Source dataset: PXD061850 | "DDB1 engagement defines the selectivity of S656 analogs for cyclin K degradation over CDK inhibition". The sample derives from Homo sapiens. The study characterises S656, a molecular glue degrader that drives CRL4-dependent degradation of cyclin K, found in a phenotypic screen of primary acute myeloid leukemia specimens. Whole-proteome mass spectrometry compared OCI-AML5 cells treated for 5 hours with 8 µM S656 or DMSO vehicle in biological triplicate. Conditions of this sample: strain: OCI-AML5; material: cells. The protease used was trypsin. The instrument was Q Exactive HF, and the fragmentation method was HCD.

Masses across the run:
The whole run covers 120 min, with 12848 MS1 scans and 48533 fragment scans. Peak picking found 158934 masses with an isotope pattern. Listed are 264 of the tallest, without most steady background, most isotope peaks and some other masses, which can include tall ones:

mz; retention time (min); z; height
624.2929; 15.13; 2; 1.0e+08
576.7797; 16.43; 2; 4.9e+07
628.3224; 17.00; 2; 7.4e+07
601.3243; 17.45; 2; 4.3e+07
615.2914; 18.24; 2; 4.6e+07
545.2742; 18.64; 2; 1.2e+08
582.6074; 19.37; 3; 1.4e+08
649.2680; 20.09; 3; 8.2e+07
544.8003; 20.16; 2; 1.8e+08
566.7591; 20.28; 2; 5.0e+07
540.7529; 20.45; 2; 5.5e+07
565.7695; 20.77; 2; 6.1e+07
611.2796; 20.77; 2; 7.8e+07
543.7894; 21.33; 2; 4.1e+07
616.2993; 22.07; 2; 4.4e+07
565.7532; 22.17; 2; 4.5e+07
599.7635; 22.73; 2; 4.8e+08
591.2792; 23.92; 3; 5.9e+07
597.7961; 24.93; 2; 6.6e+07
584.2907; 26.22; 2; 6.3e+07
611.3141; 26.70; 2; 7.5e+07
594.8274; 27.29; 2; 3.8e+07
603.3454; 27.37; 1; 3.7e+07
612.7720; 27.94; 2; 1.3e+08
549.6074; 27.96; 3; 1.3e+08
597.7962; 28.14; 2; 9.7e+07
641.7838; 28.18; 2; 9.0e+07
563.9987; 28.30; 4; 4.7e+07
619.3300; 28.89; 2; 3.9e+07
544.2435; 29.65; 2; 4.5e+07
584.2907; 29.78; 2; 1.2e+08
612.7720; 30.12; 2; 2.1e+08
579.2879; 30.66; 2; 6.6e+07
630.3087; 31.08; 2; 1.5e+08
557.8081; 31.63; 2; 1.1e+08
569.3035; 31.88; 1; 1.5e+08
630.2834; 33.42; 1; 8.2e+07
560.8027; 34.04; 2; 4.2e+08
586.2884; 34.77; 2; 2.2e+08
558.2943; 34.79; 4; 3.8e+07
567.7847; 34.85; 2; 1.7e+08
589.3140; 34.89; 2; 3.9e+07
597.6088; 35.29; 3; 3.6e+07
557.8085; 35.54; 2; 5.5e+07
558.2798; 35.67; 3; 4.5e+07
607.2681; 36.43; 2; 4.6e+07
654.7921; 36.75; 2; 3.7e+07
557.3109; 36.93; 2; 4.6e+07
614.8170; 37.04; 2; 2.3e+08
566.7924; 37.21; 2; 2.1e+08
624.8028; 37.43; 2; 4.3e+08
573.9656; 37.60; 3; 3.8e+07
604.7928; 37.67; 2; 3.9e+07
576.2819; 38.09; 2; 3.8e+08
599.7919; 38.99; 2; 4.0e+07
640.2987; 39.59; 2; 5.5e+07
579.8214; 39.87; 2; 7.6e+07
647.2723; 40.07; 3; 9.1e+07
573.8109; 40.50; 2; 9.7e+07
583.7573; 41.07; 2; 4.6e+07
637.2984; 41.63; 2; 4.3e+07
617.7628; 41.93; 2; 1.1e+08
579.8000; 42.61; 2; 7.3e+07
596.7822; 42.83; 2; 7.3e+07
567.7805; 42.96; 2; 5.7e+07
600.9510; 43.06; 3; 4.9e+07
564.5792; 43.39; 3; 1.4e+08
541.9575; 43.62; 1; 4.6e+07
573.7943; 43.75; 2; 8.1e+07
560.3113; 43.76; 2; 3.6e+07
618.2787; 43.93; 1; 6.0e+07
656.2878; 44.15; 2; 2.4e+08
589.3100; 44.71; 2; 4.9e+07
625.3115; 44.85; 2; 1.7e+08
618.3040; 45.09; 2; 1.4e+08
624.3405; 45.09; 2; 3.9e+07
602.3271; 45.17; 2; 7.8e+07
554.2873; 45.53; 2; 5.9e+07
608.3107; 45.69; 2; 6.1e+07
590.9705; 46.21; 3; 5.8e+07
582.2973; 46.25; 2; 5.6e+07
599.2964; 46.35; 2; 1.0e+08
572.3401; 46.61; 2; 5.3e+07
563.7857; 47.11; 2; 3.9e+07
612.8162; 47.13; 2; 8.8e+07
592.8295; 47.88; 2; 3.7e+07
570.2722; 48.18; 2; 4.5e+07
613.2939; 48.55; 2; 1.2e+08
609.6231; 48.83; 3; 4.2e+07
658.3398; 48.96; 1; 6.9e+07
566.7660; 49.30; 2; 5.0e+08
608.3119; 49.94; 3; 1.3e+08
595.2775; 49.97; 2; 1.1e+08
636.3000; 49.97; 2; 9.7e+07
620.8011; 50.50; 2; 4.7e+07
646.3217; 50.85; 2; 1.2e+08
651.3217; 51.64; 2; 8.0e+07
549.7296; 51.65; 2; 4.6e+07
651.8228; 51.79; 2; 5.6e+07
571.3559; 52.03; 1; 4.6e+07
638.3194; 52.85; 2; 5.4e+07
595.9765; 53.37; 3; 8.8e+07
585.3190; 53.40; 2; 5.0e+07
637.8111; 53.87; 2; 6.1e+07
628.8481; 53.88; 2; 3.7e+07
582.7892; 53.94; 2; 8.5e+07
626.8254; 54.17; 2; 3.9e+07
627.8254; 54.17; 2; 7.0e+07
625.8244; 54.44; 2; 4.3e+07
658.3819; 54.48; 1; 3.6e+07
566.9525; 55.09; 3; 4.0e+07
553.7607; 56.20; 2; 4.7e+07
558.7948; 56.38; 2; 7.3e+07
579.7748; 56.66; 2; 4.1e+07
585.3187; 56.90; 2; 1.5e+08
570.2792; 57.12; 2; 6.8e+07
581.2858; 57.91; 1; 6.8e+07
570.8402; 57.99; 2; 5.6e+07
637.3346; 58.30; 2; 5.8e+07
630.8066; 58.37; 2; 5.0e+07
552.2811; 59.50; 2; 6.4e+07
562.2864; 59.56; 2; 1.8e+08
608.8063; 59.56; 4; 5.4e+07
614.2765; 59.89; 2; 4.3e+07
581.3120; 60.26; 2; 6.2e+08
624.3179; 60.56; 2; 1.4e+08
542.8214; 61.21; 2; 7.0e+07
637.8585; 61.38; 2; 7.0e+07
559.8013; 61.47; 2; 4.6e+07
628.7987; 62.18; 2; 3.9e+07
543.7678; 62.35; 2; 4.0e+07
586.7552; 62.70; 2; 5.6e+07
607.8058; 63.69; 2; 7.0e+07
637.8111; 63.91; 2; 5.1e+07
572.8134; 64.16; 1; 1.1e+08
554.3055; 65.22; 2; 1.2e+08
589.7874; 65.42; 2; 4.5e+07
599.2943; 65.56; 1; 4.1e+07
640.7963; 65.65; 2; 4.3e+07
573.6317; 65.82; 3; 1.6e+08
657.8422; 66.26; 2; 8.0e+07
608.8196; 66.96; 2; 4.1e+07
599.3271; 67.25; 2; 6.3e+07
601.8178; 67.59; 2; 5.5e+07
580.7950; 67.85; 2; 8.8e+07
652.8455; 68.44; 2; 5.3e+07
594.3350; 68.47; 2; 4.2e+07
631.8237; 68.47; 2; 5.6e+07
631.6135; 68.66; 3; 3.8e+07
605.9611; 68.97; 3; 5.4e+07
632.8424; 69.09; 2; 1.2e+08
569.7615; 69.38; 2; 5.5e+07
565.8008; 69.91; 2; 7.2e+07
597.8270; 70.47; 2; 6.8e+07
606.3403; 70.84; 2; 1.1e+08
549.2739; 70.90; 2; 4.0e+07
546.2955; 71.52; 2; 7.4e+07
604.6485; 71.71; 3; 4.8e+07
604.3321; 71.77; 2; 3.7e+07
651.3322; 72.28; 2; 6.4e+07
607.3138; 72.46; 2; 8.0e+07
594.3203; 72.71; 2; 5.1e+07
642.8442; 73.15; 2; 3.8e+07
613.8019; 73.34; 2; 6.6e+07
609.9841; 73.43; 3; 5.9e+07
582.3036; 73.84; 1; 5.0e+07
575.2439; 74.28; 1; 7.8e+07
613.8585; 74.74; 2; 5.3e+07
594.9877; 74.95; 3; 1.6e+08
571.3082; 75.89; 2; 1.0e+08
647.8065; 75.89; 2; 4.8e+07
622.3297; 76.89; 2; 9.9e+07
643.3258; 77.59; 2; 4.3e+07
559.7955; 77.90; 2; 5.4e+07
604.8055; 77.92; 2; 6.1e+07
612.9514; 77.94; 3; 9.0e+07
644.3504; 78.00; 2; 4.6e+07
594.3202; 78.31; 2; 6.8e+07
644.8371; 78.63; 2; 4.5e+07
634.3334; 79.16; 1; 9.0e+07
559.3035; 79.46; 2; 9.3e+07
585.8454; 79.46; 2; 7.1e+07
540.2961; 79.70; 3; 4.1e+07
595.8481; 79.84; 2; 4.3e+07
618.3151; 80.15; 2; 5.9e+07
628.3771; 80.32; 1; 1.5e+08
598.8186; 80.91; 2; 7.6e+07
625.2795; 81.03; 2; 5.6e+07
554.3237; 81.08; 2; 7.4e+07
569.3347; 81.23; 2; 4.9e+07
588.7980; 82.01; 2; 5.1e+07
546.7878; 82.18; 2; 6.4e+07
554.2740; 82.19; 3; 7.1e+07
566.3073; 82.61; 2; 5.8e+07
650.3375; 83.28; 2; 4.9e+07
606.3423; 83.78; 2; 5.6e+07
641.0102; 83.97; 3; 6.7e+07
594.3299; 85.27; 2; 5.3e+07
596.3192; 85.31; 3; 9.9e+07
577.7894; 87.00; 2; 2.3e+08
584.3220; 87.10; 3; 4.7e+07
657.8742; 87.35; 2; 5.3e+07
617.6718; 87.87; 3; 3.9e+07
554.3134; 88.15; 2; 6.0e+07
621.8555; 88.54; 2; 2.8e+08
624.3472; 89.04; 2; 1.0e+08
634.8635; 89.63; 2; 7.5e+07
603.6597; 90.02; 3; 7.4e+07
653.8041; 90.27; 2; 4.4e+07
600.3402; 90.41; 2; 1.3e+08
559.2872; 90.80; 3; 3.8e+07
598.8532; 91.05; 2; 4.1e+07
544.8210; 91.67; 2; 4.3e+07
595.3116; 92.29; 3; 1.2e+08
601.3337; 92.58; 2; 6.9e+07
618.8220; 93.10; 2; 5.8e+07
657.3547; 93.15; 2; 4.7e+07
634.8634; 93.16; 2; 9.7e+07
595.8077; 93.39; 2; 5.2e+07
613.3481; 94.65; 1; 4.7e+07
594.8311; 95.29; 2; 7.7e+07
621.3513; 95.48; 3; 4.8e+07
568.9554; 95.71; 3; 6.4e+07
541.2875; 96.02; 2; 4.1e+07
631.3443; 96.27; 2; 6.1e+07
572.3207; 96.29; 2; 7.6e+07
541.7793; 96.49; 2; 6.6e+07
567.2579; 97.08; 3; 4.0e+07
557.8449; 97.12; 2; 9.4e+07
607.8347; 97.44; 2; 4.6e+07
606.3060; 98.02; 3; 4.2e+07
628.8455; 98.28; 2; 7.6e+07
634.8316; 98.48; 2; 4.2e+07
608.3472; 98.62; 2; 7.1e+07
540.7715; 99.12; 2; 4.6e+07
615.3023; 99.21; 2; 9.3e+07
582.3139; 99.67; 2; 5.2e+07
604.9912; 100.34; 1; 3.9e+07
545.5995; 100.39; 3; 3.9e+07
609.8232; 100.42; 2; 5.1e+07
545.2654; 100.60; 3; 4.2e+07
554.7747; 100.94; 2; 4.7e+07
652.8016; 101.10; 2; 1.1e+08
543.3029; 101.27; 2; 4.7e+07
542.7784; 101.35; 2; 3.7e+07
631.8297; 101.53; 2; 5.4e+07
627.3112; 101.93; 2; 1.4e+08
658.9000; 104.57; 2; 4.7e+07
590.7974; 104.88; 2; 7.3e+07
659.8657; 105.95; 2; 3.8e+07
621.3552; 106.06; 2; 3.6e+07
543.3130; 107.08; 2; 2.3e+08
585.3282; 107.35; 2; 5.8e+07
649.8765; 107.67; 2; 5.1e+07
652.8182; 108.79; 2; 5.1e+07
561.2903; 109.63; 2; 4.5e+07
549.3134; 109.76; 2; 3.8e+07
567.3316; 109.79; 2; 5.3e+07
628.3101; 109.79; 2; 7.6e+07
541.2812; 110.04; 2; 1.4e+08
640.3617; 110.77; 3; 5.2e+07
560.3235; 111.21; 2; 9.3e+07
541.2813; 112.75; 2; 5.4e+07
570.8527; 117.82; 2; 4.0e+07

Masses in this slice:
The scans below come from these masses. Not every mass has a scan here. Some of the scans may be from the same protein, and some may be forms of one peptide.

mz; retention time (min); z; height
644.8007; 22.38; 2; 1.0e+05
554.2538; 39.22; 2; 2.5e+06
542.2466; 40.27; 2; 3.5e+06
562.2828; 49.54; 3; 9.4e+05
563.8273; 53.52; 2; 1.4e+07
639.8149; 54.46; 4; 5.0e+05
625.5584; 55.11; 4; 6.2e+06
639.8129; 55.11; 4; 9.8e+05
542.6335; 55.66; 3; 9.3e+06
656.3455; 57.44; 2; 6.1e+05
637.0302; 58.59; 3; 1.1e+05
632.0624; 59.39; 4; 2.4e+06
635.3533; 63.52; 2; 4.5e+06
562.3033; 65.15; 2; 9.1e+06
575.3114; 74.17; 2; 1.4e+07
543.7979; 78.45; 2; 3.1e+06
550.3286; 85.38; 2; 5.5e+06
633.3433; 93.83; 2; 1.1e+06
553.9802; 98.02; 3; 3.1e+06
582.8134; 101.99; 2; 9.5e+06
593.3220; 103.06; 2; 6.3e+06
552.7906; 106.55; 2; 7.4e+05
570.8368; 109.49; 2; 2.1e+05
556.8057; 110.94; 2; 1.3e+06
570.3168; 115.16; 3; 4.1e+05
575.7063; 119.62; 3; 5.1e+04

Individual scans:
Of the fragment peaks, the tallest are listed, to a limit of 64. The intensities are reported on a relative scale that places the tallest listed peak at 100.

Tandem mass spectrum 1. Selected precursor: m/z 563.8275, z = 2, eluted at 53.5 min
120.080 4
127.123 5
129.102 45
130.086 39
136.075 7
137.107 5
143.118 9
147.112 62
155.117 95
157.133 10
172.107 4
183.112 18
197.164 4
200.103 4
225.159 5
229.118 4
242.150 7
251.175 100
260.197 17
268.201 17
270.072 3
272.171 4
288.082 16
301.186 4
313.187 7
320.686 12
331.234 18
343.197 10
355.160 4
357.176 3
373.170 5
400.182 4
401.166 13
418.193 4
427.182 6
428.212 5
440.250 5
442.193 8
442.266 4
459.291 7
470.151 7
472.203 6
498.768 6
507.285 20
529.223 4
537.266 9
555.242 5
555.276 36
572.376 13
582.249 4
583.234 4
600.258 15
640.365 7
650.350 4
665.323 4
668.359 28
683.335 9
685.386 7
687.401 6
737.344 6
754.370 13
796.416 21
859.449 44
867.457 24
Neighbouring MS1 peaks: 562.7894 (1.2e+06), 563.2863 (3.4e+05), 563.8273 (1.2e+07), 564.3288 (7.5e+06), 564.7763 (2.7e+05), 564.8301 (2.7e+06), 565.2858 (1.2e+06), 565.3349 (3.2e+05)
Sequence: (+26)-LKGDDLQAIK [90%]
Source protein: Heterogeneous nuclear ribonucleoproteins C1/C2 (HNRNPC, P07910) (or a close relative)
What each peak is: 251.175 [b2-NH3+], 147.112 [y1+], 129.102 [y1-H2O+], 859.449 [y8+], 130.086 [y1-NH3+], 555.276 [b5+], 668.359 [b6+], 867.457 [b8+], 796.416 [b7+], 331.234 [y3+], 260.197 [y2+], 268.201 [b2+], 288.082 [int. GDD], 401.166 [int. GDDL], 572.376 [y5+], 537.266 [b5-H2O+], 459.291 [y4+], 640.365 [a6+], 313.187 [int. LQA], 242.150 [int. LQ], 687.401 [y6+], 472.203 [int. DDLQ], 428.212 [int. DLQA], 440.250 [b4+], 200.103 [int. QA], 442.266 [y4-NH3+], 229.118 [int. DL], 172.107 [int. QA-CO], 650.350 [b6-H2O+], 357.176 [int. DLQ]

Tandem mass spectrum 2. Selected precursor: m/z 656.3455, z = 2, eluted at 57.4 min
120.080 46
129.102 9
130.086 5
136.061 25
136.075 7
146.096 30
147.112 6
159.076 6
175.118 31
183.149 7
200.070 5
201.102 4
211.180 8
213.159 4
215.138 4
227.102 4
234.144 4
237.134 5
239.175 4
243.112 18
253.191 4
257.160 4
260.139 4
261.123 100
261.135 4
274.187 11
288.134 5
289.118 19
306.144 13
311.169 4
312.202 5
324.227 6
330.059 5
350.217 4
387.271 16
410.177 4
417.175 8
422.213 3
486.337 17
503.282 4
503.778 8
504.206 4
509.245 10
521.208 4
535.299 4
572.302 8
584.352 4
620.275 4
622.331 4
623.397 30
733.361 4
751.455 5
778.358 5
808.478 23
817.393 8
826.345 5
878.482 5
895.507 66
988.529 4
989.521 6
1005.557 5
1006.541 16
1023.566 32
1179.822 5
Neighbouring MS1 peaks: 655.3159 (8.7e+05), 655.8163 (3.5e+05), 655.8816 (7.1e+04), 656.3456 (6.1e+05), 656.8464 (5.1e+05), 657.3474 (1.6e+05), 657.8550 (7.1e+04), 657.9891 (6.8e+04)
Sequence: (+26)-DFQSGQHVIVR [85%] / none of these [15%]
Source protein: Vesicle-fusing ATPase (NSF, P46459)
What each peak is: 261.123 [a2+], 895.507 [y8+], 120.080 [immonium F], 1023.566 [y9+], 175.118 [y1+], 623.397 [y5+], 808.478 [y7+], 289.118 [b2+], 486.337 [y4+], 387.271 [y3+], 1006.541 [y9-NH3+], 274.187 [y2+], 417.175 [b3+], 503.778 [y9-NH3++], 237.134 [int. HV], 1005.557 [y9-H2O+], 878.482 [y8-NH3+], 312.202 [y5++], 751.455 [y6+], 826.345 [b7+], 410.177 [int. SGQH], 213.159 [int. VI], 350.217 [int. HVI], 503.282 [y9-H2O++], 257.160 [y2-NH3+], 504.206 [b4+], 422.213 [int. GQHV]

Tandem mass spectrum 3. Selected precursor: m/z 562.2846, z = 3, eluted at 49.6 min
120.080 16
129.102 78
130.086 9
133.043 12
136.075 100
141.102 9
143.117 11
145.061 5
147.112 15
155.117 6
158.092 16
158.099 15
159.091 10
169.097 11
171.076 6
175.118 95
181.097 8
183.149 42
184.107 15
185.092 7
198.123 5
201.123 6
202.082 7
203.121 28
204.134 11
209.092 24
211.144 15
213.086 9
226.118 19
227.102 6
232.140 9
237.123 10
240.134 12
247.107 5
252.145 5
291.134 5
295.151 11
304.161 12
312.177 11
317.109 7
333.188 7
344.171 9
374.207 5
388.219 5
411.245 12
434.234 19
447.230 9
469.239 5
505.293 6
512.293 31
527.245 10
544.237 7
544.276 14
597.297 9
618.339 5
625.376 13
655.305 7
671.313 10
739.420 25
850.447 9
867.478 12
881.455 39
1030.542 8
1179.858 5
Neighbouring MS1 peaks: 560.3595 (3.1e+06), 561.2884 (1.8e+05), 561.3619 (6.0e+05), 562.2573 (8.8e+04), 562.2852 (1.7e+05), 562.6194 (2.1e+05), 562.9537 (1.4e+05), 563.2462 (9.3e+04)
Sequence: PLSGGDQYQNITVHR [99%]
Source protein: X-ray repair cross-complementing protein 5 (XRCC5, P13010)
What each peak is: 136.075 [immonium Y], 175.118 [y1+], 183.149 [a2+], 512.293 [y4+], 739.420 [y6+], 158.092 [y1-NH3+], 211.144 [b2+], 625.376 [y5+], 411.245 [y3+], 867.478 [y7+], 312.177 [y2+], 295.151 [y2-NH3+], 527.245 [b6+], 850.447 [y7-NH3+], 1030.542 [y8+], 317.109 [int. SGGD], 655.305 [b7+], 202.082 [int. SGG], 201.123 [int. LS], 145.061 [int. SG]

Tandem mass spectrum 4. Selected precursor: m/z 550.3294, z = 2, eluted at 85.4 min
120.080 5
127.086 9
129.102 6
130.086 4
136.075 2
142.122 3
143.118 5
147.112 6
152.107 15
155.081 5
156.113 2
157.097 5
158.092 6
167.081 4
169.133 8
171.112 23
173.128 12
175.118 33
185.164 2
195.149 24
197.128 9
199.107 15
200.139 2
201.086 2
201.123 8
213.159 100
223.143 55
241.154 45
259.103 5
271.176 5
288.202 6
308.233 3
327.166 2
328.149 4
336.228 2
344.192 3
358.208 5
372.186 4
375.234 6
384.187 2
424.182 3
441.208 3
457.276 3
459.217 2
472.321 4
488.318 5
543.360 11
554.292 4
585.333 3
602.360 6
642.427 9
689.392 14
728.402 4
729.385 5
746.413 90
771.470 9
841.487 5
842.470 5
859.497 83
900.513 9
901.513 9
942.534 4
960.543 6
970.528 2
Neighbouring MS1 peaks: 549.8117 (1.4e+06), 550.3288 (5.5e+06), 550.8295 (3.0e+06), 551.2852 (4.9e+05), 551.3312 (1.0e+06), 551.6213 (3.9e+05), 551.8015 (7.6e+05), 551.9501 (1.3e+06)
Sequence: (+26)-LTIGSNLSIR [85%] / none of these [15%]
Source protein: X-ray repair cross-complementing protein 5 (XRCC5, P13010)
What each peak is: 213.159 [a2+], 746.413 [y7+], 859.497 [y8+], 223.143 [b2-H2O+], 241.154 [b2+], 175.118 [y1+], 171.112 [int. IG], 689.392 [y6+], 173.128 [int. LS-CO], 201.123 [int. LS], 288.202 [y2+], 960.543 [y9+], 602.360 [y5+], 375.234 [y3+], 158.092 [y1-NH3+], 271.176 [y2-NH3+], 729.385 [y7-NH3+], 488.318 [y4+], 259.103 [int. GSN], 841.487 [y8-H2O+], 358.208 [y3-NH3+], 143.118 [int. IG-CO], 842.470 [y8-NH3+], 728.402 [y7-H2O+], 942.534 [y9-H2O+], 372.186 [int. IGSN], 585.333 [y5-NH3+], 336.228 [b3-H2O+]

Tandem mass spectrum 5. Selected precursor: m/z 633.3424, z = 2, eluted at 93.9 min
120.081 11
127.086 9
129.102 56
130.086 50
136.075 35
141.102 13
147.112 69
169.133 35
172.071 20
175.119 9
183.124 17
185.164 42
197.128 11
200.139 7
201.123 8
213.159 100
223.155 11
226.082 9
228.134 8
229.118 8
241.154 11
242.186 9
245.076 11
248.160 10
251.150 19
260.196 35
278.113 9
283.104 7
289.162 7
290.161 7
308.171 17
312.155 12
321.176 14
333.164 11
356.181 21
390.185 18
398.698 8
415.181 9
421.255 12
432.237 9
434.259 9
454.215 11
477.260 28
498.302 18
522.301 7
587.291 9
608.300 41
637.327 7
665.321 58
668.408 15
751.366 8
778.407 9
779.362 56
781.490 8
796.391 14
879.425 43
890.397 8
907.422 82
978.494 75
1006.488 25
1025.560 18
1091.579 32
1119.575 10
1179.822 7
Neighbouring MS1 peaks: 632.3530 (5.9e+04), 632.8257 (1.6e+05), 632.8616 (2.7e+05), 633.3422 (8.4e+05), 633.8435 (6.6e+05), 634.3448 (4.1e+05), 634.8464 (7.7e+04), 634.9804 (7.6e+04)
Sequence: (+26)-RFFMGNQVLK [75%] / none of these [25%]
Source protein: X-ray repair cross-complementing protein 5 (XRCC5, P13010), if the peptide is right
What each peak is: 907.422 [b7+], 978.494 [a8+], 147.112 [y1+], 665.321 [b5+], 779.362 [b6+], 129.102 [y1-H2O+], 130.086 [y1-NH3+], 879.425 [a7+], 608.300 [b4+], 260.196 [y2+], 1091.579 [a9+], 477.260 [b3+], 1006.488 [b8+], 390.185 [b6++], 183.124 [b1+], 454.215 [b7++], 120.081 [immonium F], 333.164 [b5++], 1119.575 [b9+], 242.186 [y2-H2O+], 751.366 [a6+], 890.397 [b7-NH3+], 637.327 [a5+]

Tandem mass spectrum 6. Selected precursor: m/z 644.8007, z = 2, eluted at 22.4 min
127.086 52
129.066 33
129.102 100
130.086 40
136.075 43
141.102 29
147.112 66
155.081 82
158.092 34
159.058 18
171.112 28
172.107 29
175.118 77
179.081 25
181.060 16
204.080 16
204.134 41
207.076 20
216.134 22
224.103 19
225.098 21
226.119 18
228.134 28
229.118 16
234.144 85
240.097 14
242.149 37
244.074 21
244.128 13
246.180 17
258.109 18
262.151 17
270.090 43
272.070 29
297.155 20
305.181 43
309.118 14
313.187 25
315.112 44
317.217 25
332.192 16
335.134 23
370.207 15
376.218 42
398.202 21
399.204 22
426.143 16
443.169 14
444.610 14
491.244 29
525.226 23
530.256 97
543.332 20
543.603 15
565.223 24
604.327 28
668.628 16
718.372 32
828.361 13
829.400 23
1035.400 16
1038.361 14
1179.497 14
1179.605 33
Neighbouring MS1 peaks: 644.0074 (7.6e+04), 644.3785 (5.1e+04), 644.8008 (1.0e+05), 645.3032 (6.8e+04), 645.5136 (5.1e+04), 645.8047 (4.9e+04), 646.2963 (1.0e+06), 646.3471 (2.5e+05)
Sequence: (+26)-QC(cam)QQNLDAASK [90%]
Source protein: Mitotic spindle assembly checkpoint protein MAD1 (MAD1L1, Q9Y6D9)
What each peak is: 129.102 [y1-H2O+], 234.144 [y2+], 155.081 [b1+], 147.112 [y1+], 127.086 [a1+], 315.112 [b2+], 305.181 [y3+], 376.218 [y4+], 130.086 [y1-NH3+], 718.372 [y7+], 491.244 [y5+], 604.327 [y6+], 829.400 [y8-NH3+], 216.134 [y2-H2O+], 258.109 [int. DAA], 426.143 [b3-NH3+], 443.169 [b3+]

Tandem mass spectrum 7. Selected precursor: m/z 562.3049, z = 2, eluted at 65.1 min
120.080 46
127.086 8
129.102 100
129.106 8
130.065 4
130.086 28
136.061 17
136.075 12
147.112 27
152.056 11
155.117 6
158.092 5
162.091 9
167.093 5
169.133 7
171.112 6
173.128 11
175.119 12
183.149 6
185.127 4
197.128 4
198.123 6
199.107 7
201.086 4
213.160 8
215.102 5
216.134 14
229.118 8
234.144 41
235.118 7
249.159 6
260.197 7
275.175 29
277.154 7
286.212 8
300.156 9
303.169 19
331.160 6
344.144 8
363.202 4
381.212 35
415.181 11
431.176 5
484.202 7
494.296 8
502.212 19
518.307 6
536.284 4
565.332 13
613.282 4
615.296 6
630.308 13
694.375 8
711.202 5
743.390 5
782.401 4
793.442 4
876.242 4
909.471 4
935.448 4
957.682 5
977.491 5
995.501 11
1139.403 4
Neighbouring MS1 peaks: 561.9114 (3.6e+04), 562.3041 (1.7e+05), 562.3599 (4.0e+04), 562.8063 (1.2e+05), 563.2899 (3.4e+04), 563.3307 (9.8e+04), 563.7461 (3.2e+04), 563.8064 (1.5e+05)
Sequence: KSDVEAIFSK [99%]
Source protein: Heterogeneous nuclear ribonucleoproteins C1/C2 (HNRNPC, P07910) (or a close relative)
What each peak is: 129.102 [y1-H2O+], 120.080 [immonium F], 234.144 [y2+], 381.212 [y3+], 130.086 [y1-NH3+], 147.112 [y1+], 303.169 [a3+], 216.134 [b2+], 630.308 [b6+], 565.332 [y5+], 415.181 [int. DVEA], 995.501 [y9+], 300.156 [int. VEA], 494.296 [y4+], 694.375 [y6+], 344.144 [int. DVE], 229.118 [int. VE], 199.107 [b2-NH3+], 198.123 [b2-H2O+], 331.160 [b3+], 743.390 [b7+], 431.176 [int. SDVE], 215.102 [int. DV], 977.491 [b9+], 363.202 [y3-H2O+], 793.442 [y7+], 613.282 [b6-NH3+], 185.127 [int. AI], 201.086 [int. EA]

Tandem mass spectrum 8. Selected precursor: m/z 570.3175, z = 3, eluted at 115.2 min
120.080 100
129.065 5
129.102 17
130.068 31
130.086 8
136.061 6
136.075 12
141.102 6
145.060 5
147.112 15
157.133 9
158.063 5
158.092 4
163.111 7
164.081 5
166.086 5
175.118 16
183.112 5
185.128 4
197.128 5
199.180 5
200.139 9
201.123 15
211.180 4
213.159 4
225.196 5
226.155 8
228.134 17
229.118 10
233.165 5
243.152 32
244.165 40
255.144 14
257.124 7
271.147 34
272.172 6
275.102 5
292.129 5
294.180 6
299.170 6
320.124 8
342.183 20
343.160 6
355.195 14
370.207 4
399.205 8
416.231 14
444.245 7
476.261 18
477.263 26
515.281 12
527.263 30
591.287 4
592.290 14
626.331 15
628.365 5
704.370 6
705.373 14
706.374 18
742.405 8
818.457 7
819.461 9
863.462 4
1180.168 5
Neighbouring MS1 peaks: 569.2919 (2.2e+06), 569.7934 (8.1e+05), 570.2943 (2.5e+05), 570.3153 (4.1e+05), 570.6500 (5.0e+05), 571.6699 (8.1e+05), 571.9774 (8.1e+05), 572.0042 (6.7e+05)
Sequence: (+26)-MIAGQVLDINLAAEPK [90%]
Source protein: Heterogeneous nuclear ribonucleoproteins C1/C2 (HNRNPC, P07910)
What each peak is: 244.165 [y2+], 271.147 [b2+], 243.152 [a2+], 130.068 [a1+], 527.263 [b5+], 342.183 [b3+], 129.102 [y1-H2O+], 147.112 [y1+], 626.331 [b6+], 355.195 [y3-H2O+], 515.281 [y5+], 742.405 [y7+], 399.205 [b4+], 130.086 [y1-NH3+], 226.155 [y2-H2O+], 444.245 [y4+], 257.124 [int. AGQ], 343.160 [int. DIN], 299.170 [int. NLA], 158.063 [b1+], 628.365 [y6+], 370.207 [int. IAGQ]

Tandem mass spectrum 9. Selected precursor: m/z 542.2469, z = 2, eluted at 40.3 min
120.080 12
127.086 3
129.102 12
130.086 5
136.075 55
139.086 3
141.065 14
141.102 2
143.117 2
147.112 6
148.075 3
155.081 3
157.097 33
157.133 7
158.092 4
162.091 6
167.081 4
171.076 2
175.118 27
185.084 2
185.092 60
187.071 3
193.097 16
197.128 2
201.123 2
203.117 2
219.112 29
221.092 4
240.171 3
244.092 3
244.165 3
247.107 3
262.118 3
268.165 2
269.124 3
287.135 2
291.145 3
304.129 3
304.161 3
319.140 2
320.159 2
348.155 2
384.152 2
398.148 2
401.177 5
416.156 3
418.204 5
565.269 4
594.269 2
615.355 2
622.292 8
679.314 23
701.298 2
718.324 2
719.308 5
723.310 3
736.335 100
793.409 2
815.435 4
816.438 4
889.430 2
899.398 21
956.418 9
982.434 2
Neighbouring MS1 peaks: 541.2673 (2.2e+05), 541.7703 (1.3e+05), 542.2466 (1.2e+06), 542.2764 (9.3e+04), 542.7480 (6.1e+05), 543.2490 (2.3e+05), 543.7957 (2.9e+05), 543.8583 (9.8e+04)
Sequence: (+26)-TGYGGGFNER [85%] / none of these [15%]
Source protein: Zinc finger Ran-binding domain-containing protein 2 (ZRANB2, O95218)
What each peak is: 736.335 [y7+], 185.092 [b2+], 136.075 [immonium Y], 157.097 [a2+], 175.118 [y1+], 679.314 [y6+], 899.398 [y8+], 193.097 [int. GY-CO], 120.080 [immonium F], 956.418 [y9+], 622.292 [y5+], 719.308 [y7-NH3+], 401.177 [y3-NH3+], 418.204 [y3+], 158.092 [y1-NH3+], 221.092 [int. GY], 167.081 [b2-H2O+], 565.269 [y4+], 244.092 [int. NE], 304.161 [y2+], 262.118 [int. FN], 320.159 [a3+], 319.140 [int. GFN], 287.135 [y2-NH3+], 348.155 [b3+], 718.324 [y7-H2O+]

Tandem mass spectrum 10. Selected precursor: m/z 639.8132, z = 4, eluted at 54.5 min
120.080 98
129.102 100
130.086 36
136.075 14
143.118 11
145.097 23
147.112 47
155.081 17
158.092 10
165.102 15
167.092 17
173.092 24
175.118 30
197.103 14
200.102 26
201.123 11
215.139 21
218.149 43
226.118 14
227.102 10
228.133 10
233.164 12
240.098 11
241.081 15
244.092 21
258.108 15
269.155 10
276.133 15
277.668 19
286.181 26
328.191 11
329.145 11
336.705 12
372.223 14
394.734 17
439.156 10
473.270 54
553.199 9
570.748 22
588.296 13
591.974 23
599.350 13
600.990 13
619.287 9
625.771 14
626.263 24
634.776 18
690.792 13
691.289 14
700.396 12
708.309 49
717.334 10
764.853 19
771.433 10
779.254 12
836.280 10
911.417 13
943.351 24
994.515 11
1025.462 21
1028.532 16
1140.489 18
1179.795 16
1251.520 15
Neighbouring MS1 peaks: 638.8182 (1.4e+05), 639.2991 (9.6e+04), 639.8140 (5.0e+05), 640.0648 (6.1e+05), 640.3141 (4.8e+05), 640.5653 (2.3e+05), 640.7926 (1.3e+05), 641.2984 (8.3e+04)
Sequence: KKDQVTAQEIFQDNH(cam)EDGPTAK [90%]
Source protein: X-ray repair cross-complementing protein 5 (XRCC5, P13010)
What each peak is: 129.102 [b2++], 120.080 [immonium F], 473.270 [y5+], 708.309 [y12++], 147.112 [y1+], 218.149 [y2+], 130.086 [y1-NH3+], 200.102 [int. AQ], 173.092 [int. TA], 626.263 [y11-NH3++], 145.097 [int. TA-CO], 570.748 [y10++], 1025.462 [y9+], 244.092 [int. DQ], 764.853 [y13++], 1140.489 [y10+], 634.776 [y11++], 155.081 [int. GP], 1028.532 [b9+], 1251.520 [y11-NH3+], 258.108 [int. QE], 276.133 [int. FQ], 372.223 [b3+], 625.771 [y11-H2O++], 599.350 [b5+], 911.417 [y8+], 588.296 [y6+], 700.396 [b6+], 240.098 [int. QE-H2O], 329.145 [int. AQE], 201.123 [y2-NH3+], 771.433 [b7+], 717.334 [y7+], 228.133 [y5-H2O++], 439.156 [int. H(cam)ED], 553.199 [int. DNH(cam)E]

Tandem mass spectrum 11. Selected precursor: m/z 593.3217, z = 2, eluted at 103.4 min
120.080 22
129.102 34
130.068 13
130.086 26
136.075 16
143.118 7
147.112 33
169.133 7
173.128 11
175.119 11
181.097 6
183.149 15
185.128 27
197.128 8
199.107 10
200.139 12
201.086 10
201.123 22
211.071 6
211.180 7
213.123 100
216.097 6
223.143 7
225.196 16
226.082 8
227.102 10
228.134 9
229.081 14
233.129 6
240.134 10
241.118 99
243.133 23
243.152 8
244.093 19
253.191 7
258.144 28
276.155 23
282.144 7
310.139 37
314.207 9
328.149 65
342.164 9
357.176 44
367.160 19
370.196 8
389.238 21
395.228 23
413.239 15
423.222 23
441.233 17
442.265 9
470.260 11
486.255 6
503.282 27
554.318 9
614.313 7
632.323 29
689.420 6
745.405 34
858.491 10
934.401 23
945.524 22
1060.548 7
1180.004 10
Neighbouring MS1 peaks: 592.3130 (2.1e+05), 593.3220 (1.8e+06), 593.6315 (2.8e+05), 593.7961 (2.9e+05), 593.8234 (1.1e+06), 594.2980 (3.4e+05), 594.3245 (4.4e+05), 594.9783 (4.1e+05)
Sequence: (+26)-VDSLLENLEK [90%]
Source protein: Heterogeneous nuclear ribonucleoproteins C1/C2 (HNRNPC, P07910) (or a close relative)
What each peak is: 213.123 [a2+], 241.118 [b2+], 328.149 [b3+], 357.176 [int. LEN], 310.139 [b3-H2O+], 745.405 [y6+], 129.102 [y1-H2O+], 147.112 [y1+], 632.323 [y5+], 258.144 [y2-H2O+], 503.282 [y4+], 130.086 [y1-NH3+], 276.155 [y2+], 243.133 [int. LE], 423.222 [b4-H2O+], 201.123 [int. SL], 945.524 [y8+], 389.238 [y3+], 244.093 [int. EN], 441.233 [b4+], 413.239 [a4+], 200.139 [int. NL-CO], 470.260 [int. LLEN], 173.128 [int. SL-CO], 858.491 [y7+], 314.207 [int. SLL], 228.134 [int. NL], 554.318 [b5+], 226.082 [int. EN-H2O], 614.313 [y5-H2O+], 1060.548 [y9+], 486.255 [y4-NH3+], 216.097 [int. EN-CO]

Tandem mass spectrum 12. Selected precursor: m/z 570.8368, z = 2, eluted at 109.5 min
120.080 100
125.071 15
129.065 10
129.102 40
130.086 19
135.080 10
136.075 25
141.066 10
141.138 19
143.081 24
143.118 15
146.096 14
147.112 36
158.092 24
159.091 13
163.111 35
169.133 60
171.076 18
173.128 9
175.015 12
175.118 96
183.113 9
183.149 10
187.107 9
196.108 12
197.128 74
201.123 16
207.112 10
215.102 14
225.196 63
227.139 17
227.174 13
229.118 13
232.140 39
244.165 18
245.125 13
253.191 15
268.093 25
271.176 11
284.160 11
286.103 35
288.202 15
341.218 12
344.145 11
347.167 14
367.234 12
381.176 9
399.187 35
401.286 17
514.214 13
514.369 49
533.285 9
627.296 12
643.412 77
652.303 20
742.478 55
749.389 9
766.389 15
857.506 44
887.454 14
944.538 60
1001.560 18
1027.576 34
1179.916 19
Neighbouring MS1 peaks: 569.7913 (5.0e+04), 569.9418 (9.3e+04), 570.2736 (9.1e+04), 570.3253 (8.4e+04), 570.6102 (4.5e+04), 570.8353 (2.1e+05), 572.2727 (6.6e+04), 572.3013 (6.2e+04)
Sequence: (+26)-IGSDVELLLR [85%] / none of these [15%]
Source protein: Complex III assembly factor LYRM7 (LYRM7, Q5U5X0)
What each peak is: 175.118 [y1+], 643.412 [y5+], 197.128 [b2+], 169.133 [a2+], 944.538 [y8+], 742.478 [y6+], 514.369 [y4+], 857.506 [y7+], 399.187 [b4+], 158.092 [y1-NH3+], 1001.560 [y9+], 401.286 [y3+], 201.123 [int. VE-CO], 288.202 [y2+], 215.102 [int. DV], 229.118 [int. VE], 227.174 [int. LL], 627.296 [b6+], 284.160 [b3+], 271.176 [y2-NH3+], 344.145 [int. DVE], 381.176 [b4-H2O+], 187.107 [int. DV-CO]

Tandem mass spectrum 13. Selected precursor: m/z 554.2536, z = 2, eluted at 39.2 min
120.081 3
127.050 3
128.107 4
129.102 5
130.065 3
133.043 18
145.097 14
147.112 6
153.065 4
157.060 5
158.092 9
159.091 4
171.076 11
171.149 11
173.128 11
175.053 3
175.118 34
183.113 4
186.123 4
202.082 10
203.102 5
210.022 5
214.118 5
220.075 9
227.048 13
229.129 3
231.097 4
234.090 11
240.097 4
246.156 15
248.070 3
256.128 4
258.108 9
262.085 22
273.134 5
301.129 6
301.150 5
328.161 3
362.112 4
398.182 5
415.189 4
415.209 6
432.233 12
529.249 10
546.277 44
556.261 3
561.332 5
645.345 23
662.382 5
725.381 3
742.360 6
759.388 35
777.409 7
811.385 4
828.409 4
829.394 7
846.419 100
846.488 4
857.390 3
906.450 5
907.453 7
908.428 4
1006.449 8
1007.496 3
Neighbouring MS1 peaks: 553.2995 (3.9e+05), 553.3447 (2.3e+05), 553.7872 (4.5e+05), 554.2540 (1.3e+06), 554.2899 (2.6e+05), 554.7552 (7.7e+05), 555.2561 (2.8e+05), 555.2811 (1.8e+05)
Sequence: TC(cam)SNVNWAR [99%]
Source protein: Zinc finger Ran-binding domain-containing protein 2 (ZRANB2, O95218)
What each peak is: 846.419 [y7+], 546.277 [y4+], 759.388 [y6+], 175.118 [y1+], 645.345 [y5+], 262.085 [b2+], 133.043 [immonium C(cam)], 246.156 [y2+], 432.233 [y3+], 234.090 [a2+], 202.082 [int. SN], 529.249 [y4-NH3+], 158.092 [y1-NH3+], 220.075 [int. C(cam)S-CO], 1006.449 [y8+], 829.394 [y7-NH3+], 301.129 [int. NW], 415.209 [y3-NH3+], 742.360 [y6-NH3+], 214.118 [int. NV], 273.134 [int. NW-CO], 301.150 [int. SNV], 828.409 [y7-H2O+], 159.091 [immonium W], 362.112 [int. C(cam)SN], 415.189 [int. SNVN], 186.123 [int. NV-CO], 328.161 [int. NVN], 248.070 [int. C(cam)S], 229.129 [y2-NH3+]

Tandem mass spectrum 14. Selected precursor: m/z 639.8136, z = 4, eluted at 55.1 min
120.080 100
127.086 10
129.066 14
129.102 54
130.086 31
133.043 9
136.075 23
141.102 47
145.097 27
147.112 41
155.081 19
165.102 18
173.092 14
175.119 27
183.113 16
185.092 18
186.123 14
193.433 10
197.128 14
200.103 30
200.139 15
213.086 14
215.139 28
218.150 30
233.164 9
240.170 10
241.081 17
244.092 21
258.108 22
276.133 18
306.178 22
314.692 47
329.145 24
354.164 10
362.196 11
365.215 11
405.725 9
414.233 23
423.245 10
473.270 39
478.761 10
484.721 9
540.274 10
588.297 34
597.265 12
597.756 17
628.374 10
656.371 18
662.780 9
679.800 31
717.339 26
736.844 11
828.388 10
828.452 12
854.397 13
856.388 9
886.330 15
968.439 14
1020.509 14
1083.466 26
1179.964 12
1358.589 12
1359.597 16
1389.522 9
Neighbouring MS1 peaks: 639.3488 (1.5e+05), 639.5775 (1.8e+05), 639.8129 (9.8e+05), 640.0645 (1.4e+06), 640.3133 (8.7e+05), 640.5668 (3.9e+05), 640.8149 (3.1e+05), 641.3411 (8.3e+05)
Same precursor as scan 10. A modification may sit on another residue here, which would move the fragments between the two sites. The peaks in common include scan 10's y1+, y2+, y5+, y6+ and y7+.
Sequence: (cam)-KKDQVTAQEIFQDNHEDGPTAK [70%] / none of these [30%]
Source protein: X-ray repair cross-complementing protein 5 (XRCC5, P13010), if the peptide is right
What each peak is: 120.080 [immonium F], 129.102 [y1-H2O+], 147.112 [y1+], 473.270 [y5+], 588.297 [y6+], 130.086 [y1-NH3+], 679.800 [y12++], 200.103 [int. AQ], 218.150 [y2+], 145.097 [int. TA-CO], 717.339 [y7+], 1083.466 [y10+], 329.145 [int. AQE], 258.108 [int. QE], 244.092 [int. DQ], 155.081 [int. GP], 276.133 [int. FQ], 656.371 [b5+], 597.756 [y11-NH3++], 1359.597 [y12+ 13C], 200.139 [y2-H2O+], 968.439 [y9+], 173.092 [int. TA], 186.123 [b1+], 854.397 [y8+], 597.265 [y11-H2O++], 1358.589 [y12+], 828.452 [b7+], 478.761 [b8++], 540.274 [b4-NH3+], 628.374 [a5+], 127.086 [int. GP-CO], 484.721 [y9++], 405.725 [b7-H2O++]

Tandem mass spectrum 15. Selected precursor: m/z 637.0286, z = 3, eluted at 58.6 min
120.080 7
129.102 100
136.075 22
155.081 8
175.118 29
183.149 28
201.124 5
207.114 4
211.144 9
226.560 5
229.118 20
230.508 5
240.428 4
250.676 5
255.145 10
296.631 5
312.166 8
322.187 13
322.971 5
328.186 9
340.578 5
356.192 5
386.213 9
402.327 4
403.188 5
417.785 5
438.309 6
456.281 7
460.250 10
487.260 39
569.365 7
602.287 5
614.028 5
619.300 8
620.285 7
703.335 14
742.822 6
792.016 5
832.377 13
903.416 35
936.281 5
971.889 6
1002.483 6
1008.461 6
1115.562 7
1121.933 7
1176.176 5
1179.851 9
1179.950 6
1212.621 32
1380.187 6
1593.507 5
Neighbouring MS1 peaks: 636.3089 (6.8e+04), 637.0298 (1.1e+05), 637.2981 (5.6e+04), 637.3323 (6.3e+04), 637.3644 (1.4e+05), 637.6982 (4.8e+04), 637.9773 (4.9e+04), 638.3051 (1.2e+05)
Sequence: KVEVIKPLVAETDTPNR [99%]
Source protein: 3-hydroxy-3-methylglutaryl-coenzyme A reductase (HMGCR, P04035)
What each peak is: 487.260 [y4+], 903.416 [y8+], 1212.621 [y11+], 175.118 [y1+], 703.335 [y6+], 832.377 [y7+], 386.213 [y3+], 211.144 [b2-NH3+], 328.186 [int. VEV], 569.365 [b5+], 1115.562 [y10+], 456.281 [b4+], 438.309 [int. VIKP], 1002.483 [y9+], 602.287 [y5+]

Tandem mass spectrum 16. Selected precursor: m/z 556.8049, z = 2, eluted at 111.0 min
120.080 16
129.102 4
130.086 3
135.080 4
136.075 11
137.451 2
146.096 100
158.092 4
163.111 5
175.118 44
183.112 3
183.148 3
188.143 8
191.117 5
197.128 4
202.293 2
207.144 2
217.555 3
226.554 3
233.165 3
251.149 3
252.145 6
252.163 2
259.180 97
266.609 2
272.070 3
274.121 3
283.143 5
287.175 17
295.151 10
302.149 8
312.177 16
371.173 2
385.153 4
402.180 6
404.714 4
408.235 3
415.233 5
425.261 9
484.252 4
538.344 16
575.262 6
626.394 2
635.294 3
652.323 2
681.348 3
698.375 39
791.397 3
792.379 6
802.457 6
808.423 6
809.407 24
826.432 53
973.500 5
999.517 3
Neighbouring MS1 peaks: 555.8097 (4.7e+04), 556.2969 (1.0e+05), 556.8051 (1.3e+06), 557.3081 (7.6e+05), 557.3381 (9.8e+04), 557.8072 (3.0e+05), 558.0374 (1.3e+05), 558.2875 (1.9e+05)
Sequence: (+26)-LFQC(cam)LLHR [85%] / none of these [15%]
Source protein: X-ray repair cross-complementing protein 5 (XRCC5, P13010)
What each peak is: 259.180 [a2+], 826.432 [y6+], 175.118 [y1+], 698.375 [y5+], 809.407 [y6-NH3+], 287.175 [b2+], 538.344 [y4+], 120.080 [immonium F], 312.177 [y2+], 295.151 [y2-NH3+], 425.261 [y3+], 575.262 [b4+], 402.180 [int. QC(cam)L], 973.500 [y7+], 415.233 [b3+], 158.092 [y1-NH3+], 681.348 [y5-NH3+], 251.149 [int. LH], 274.121 [int. C(cam)L], 408.235 [y3-NH3+]

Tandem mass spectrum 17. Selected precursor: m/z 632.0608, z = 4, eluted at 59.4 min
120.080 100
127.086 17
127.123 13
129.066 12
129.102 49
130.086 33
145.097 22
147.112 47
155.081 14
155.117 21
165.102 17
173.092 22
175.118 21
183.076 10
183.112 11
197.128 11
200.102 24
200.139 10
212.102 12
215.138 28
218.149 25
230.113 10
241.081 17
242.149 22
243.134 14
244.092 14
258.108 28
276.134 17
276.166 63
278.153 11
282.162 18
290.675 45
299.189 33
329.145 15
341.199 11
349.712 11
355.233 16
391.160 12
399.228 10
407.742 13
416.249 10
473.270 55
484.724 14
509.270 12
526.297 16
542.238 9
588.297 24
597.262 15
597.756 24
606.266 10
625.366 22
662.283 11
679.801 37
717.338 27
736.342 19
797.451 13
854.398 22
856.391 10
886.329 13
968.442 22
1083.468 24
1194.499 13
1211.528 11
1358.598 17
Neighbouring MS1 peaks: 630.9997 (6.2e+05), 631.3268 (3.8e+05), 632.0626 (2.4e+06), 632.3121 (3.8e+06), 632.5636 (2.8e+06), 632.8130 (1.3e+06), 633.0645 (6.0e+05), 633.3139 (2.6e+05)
Relative to scan 10, this peptide measures about 31.01 Da lighter. Shared peaks include that scan's y1+, y2+, y5+, y6+ and y7+.
Sequence: (+26)-KKDQVTAQEIFQDNHEDGPTAK [90%]
Source protein: X-ray repair cross-complementing protein 5 (XRCC5, P13010)
What each peak is: 120.080 [immonium F], 473.270 [y5+], 129.102 [y1-H2O+], 147.112 [y1+], 679.801 [y12++], 130.086 [y1-NH3+], 215.138 [int. EI-CO], 258.108 [int. QE], 717.338 [y7+], 218.149 [y2+], 200.102 [int. AQ], 597.756 [y11-NH3++], 588.297 [y6+], 1083.468 [y10+], 625.366 [b5+], 173.092 [int. TA], 854.398 [y8+], 145.097 [int. TA-CO], 968.442 [y9+], 155.117 [b1+], 736.342 [y13++], 276.134 [int. FQ], 1358.598 [y12+], 127.086 [int. GP-CO], 526.297 [b4+], 597.262 [y11-H2O++], 329.145 [int. AQE], 244.092 [int. DQ], 484.724 [y9++], 243.134 [int. EI], 155.081 [int. GP], 127.123 [a1+], 797.451 [b7+], 1194.499 [y11-NH3+], 509.270 [b4-NH3+], 391.160 [int. FQD], 1211.528 [y11+], 399.228 [b7++], 606.266 [y11++], 230.113 [int. QE-CO], 200.139 [y2-H2O+], 416.249 [y4+], 542.238 [y10++]

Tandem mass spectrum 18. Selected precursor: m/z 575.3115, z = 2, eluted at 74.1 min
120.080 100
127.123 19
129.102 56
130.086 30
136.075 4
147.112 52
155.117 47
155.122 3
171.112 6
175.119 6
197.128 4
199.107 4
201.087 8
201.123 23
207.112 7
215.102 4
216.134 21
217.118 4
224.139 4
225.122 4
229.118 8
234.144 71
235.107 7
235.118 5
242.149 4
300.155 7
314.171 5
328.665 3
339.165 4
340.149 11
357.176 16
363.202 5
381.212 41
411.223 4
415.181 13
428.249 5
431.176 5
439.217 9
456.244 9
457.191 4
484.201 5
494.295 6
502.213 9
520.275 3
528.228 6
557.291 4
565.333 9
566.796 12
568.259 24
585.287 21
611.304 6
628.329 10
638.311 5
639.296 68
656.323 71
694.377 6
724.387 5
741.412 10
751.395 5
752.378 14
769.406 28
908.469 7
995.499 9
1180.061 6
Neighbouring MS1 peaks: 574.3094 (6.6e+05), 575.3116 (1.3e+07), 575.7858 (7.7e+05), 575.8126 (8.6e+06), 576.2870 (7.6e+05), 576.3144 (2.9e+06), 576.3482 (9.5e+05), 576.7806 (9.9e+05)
Compared with scan 7, the neutral mass is about 26.01 Da heavier. Recurring here: scan 7's y1+, y2+, y3+, y4+, y5+, y6+ and y9+. Shifted by that mass: that scan's b2+ to 242.149, b3+ to 357.176, b6+ to 656.323, b7+ to 769.406.
Sequence: (+26)-KSDVEAIFSK [90%]
Source protein: Heterogeneous nuclear ribonucleoproteins C1/C2 (HNRNPC, P07910) (or a close relative)
What each peak is: 120.080 [immonium F], 656.323 [b6+], 234.144 [y2+], 639.296 [b6-NH3+], 129.102 [y1-H2O+], 147.112 [y1+], 155.117 [b1+], 381.212 [y3+], 130.086 [y1-NH3+], 769.406 [b7+], 568.259 [b5-NH3+], 201.123 [int. VE-CO], 585.287 [b5+], 216.134 [y2-H2O+], 127.123 [a1+], 357.176 [b3+], 752.378 [b7-NH3+], 415.181 [int. DVEA], 566.796 [p-NH3++], 340.149 [b3-NH3+], 628.329 [a6+], 741.412 [a7+], 439.217 [b4-NH3+], 456.244 [b4+], 565.333 [y5+], 995.499 [y9+], 229.118 [int. VE], 201.087 [int. EA], 908.469 [y8+], 235.107 [int. FS], 300.155 [int. VEA], 207.112 [int. FS-CO], 494.295 [y4+], 694.377 [y6+], 638.311 [b6-H2O+], 363.202 [y3-H2O+], 428.249 [a4+], 751.395 [b7-H2O+], 314.171 [int. EAI], 431.176 [int. SDVE], 217.118 [y2-NH3+], 224.139 [b2-H2O+], 557.291 [a5+], 339.165 [b3-H2O+], 225.122 [b2-NH3+], 215.102 [int. DV], 242.149 [b2+], 328.665 [b6++]

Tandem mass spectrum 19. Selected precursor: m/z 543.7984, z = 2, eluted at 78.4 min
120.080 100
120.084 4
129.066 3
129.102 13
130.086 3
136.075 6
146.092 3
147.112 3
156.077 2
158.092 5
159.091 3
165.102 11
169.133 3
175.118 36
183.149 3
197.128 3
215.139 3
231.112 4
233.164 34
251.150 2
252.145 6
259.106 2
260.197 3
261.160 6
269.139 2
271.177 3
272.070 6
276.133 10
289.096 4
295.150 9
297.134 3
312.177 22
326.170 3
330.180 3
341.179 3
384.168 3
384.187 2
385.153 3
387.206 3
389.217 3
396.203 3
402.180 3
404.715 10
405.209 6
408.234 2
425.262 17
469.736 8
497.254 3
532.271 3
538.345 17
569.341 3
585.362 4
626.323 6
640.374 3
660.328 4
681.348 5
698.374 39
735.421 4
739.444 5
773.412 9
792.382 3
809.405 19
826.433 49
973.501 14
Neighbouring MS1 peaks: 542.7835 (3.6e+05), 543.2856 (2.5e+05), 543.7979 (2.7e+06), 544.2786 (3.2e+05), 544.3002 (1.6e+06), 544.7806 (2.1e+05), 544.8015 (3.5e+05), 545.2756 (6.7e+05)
Relative to scan 16, the neutral mass is about 26.01 Da lighter. Shared peaks include that scan's y1+, y2+, y3+, y4+, y5+, y6+ and y7+. Shifted by that mass: that scan's b2+ to 261.160, b3+ to 389.217.
Sequence: LFQC(cam)LLHR [99%]
Source protein: X-ray repair cross-complementing protein 5 (XRCC5, P13010)
What each peak is: 120.080 [immonium F], 826.433 [y6+], 698.374 [y5+], 175.118 [y1+], 233.164 [a2+], 312.177 [y2+], 809.405 [y6-NH3+], 538.345 [y4+], 425.262 [y3+], 973.501 [y7+], 276.133 [int. FQ], 295.150 [y2-NH3+], 261.160 [b2+], 405.209 [y6-NH3++], 158.092 [y1-NH3+], 681.348 [y5-NH3+], 289.096 [int. QC(cam)], 341.179 [y5-NH3++], 402.180 [int. QC(cam)L], 389.217 [b3+], 387.206 [int. C(cam)LL], 408.234 [y3-NH3+], 251.150 [int. LH]

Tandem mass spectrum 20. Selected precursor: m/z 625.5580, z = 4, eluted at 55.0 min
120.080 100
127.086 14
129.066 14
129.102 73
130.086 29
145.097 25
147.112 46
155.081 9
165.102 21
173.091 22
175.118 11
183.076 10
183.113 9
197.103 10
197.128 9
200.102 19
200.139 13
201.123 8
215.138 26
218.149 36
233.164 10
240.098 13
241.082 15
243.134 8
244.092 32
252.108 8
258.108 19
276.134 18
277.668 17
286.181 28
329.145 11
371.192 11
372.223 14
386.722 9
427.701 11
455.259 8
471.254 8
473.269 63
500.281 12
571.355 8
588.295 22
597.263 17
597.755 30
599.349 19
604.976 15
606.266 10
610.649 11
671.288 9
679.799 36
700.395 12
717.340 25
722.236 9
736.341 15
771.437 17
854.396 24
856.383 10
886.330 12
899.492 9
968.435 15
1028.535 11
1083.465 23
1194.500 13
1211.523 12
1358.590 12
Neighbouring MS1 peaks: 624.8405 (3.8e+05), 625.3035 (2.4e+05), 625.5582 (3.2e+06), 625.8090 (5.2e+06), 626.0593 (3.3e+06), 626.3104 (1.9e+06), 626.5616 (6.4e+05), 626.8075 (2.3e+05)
Relative to scan 10, this peptide measures about 57.02 Da lighter. Shared peaks include scan 10's b6+, b7+, b9+, y1+, y2+, y5+, y6+ and y7+. Moved by the same mass, divided by the ion's charge: that scan's y8+ to 854.396, y9+ to 968.435, y10+ to 1083.465, y11++ to 606.266, y12++ to 679.799.
Sequence: KKDQVTAQEIFQDNHEDGPTAK [99%]
Source protein: X-ray repair cross-complementing protein 5 (XRCC5, P13010)
What each peak is: 120.080 [immonium F], 129.102 [b2++], 473.269 [y5+], 147.112 [y1+], 679.799 [y12++], 218.149 [y2+], 244.092 [int. DQ], 597.755 [y11-NH3++], 130.086 [y1-NH3+], 215.138 [int. EI-CO], 145.097 [int. TA-CO], 717.340 [y7+], 854.396 [y8+], 1083.465 [y10+], 588.295 [y6+], 173.091 [int. TA], 258.108 [int. QE], 599.349 [b5+], 200.102 [int. AQ], 276.134 [int. FQ], 771.437 [b7+], 597.263 [y11-H2O++], 968.435 [y9+], 736.341 [y13++], 127.086 [int. GP-CO], 372.223 [b3+], 240.098 [int. QE-H2O], 1194.500 [y11-NH3+], 200.139 [y2-H2O+], 1358.590 [y12+], 1211.523 [y11+], 500.281 [b4+], 700.395 [b6+], 427.701 [y8++], 329.145 [int. AQE], 1028.535 [b9+], 371.192 [int. QEI], 606.266 [y11++], 856.383 [y15-NH3++], 671.288 [y12-NH3++], 899.492 [b8+], 155.081 [int. GP], 252.108 [int. NH], 201.123 [y2-NH3+], 243.134 [int. EI], 471.254 [int. KDQV], 571.355 [a5+], 455.259 [y5-H2O+]

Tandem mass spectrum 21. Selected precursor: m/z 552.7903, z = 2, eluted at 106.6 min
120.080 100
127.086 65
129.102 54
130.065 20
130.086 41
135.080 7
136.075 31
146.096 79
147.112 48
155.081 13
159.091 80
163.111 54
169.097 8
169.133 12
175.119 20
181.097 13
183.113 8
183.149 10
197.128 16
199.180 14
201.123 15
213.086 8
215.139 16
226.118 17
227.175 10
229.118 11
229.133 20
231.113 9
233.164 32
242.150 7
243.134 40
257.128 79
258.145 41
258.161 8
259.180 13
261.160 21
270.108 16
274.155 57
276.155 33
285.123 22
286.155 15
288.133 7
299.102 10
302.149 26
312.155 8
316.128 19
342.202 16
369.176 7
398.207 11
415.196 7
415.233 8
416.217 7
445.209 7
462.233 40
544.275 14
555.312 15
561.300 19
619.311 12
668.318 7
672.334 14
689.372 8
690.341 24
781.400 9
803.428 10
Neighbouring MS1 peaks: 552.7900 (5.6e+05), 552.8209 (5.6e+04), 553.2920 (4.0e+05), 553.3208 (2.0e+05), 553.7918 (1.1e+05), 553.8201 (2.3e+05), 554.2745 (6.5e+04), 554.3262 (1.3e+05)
Sequence: (+26)-QFLEVWEK [90%]
Source protein: Acylamino-acid-releasing enzyme (APEH, P13798)
What each peak is: 120.080 [immonium F], 159.091 [immonium W], 127.086 [a1+], 274.155 [a2+], 129.102 [y1-H2O+], 147.112 [y1+], 258.145 [y2-H2O+], 130.086 [y1-NH3+], 243.134 [int. LE], 462.233 [y3+], 276.155 [y2+], 233.164 [int. FL-CO], 302.149 [b2+], 690.341 [y5+], 285.123 [b2-NH3+], 261.160 [int. FL], 561.300 [y4+], 316.128 [int. WE], 342.202 [int. LEV], 215.139 [int. LE-CO], 286.155 [int. VW], 201.123 [int. EV-CO], 544.275 [b4+], 672.334 [y5-H2O+], 155.081 [b1+], 229.118 [int. EV], 398.207 [b3-NH3+], 803.428 [y6+], 415.233 [b3+], 258.161 [int. VW-CO], 445.209 [y3-NH3+], 415.196 [int. EVW], 288.133 [int. WE-CO]

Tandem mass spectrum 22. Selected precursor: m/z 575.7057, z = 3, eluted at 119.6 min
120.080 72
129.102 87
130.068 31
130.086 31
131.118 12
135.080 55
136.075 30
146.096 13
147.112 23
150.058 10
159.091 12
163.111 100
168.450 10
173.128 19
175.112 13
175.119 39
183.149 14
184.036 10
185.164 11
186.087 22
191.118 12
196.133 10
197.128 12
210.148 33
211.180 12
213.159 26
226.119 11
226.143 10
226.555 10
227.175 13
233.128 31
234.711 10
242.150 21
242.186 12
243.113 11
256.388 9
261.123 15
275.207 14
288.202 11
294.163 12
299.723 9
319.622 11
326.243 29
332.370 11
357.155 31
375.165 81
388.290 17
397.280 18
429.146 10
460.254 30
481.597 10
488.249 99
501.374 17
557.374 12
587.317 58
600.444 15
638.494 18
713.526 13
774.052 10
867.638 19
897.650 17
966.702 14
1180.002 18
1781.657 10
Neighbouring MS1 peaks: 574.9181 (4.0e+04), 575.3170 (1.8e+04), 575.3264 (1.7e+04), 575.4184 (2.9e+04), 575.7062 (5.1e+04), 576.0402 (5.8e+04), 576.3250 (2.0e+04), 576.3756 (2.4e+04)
Sequence: (+26)-FSNLVLQALLVLLKK [90%]
Source protein: Vesicle-fusing ATPase (NSF, P46459)
What each peak is: 488.249 [b4+], 129.102 [y1-H2O+], 375.165 [b3+], 120.080 [immonium F], 587.317 [b5+], 357.155 [b3-H2O+], 233.128 [a2+], 130.086 [y1-NH3+], 460.254 [a4+], 326.243 [int. LVL], 147.112 [y1+], 397.280 [int. ALLV], 897.650 [y8+], 501.374 [y4+], 388.290 [y3+], 600.444 [y5+], 261.123 [b2+], 275.207 [y2+], 146.096 [a1+], 713.526 [y6+], 243.113 [b2-H2O+]

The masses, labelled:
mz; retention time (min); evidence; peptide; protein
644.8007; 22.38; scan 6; (+26)-QC(cam)QQNLDAASK; MAD1L1
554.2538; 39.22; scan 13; TC(cam)SNVNWAR; ZRANB2
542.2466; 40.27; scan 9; (+26)-TGYGGGFNER; ZRANB2
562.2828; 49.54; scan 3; PLSGGDQYQNITVHR; XRCC5
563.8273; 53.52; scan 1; (+26)-LKGDDLQAIK; HNRNPC (or a close relative)
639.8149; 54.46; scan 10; KKDQVTAQEIFQDNH(cam)EDGPTAK; XRCC5
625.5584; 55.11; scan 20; KKDQVTAQEIFQDNHEDGPTAK; XRCC5
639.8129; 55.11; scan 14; (cam)-KKDQVTAQEIFQDNHEDGPTAK (uncertain); XRCC5, if the peptide is right
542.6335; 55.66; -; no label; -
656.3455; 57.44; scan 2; (+26)-DFQSGQHVIVR; NSF
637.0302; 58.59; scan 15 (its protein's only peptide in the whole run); KVEVIKPLVAETDTPNR; HMGCR (rests on one peptide)
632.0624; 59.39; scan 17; (+26)-KKDQVTAQEIFQDNHEDGPTAK; XRCC5
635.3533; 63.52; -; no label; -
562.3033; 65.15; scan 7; KSDVEAIFSK; HNRNPC (or a close relative)
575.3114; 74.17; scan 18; (+26)-KSDVEAIFSK; HNRNPC (or a close relative)
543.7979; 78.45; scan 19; LFQC(cam)LLHR; XRCC5
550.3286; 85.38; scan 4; (+26)-LTIGSNLSIR; XRCC5
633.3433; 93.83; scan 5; (+26)-RFFMGNQVLK (uncertain); XRCC5, if the peptide is right
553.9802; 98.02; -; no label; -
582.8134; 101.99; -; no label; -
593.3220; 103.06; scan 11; (+26)-VDSLLENLEK; HNRNPC (or a close relative)
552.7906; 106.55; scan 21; (+26)-QFLEVWEK; APEH
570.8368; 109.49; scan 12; (+26)-IGSDVELLLR; LYRM7
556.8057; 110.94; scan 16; (+26)-LFQC(cam)LLHR; XRCC5
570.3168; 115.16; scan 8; (+26)-MIAGQVLDINLAAEPK; HNRNPC
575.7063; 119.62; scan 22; (+26)-FSNLVLQALLVLLKK; NSF

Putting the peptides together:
- Scans 1, 7, 8, 11 and 18: 4 peptides of Heterogeneous nuclear ribonucleoproteins C1/C2 (HNRNPC, P07910). These scans cover residues 30-39, 74-89, 188-197 and 207-216 of its 306 residues. 3 of the peptides could also come from a close relative.
- Scans 2 and 22: 2 peptides of Vesicle-fusing ATPase (NSF, P46459). These scans cover residues 28-38 and 618-632 of its 744 residues.
- Scans 3, 4, 10, 16, 17, 19 and 20: 4 peptides of X-ray repair cross-complementing protein 5 (XRCC5, P13010). These scans cover residues 67-81, 251-260, 490-497 and 544-565 of its 732 residues. Scans 5 and 14 may belong here too.
- Scans 9 and 13: 2 peptides of Zinc finger Ran-binding domain-containing protein 2 (ZRANB2, O95218). These scans cover residues 73-81 and 100-109 of its 330 residues.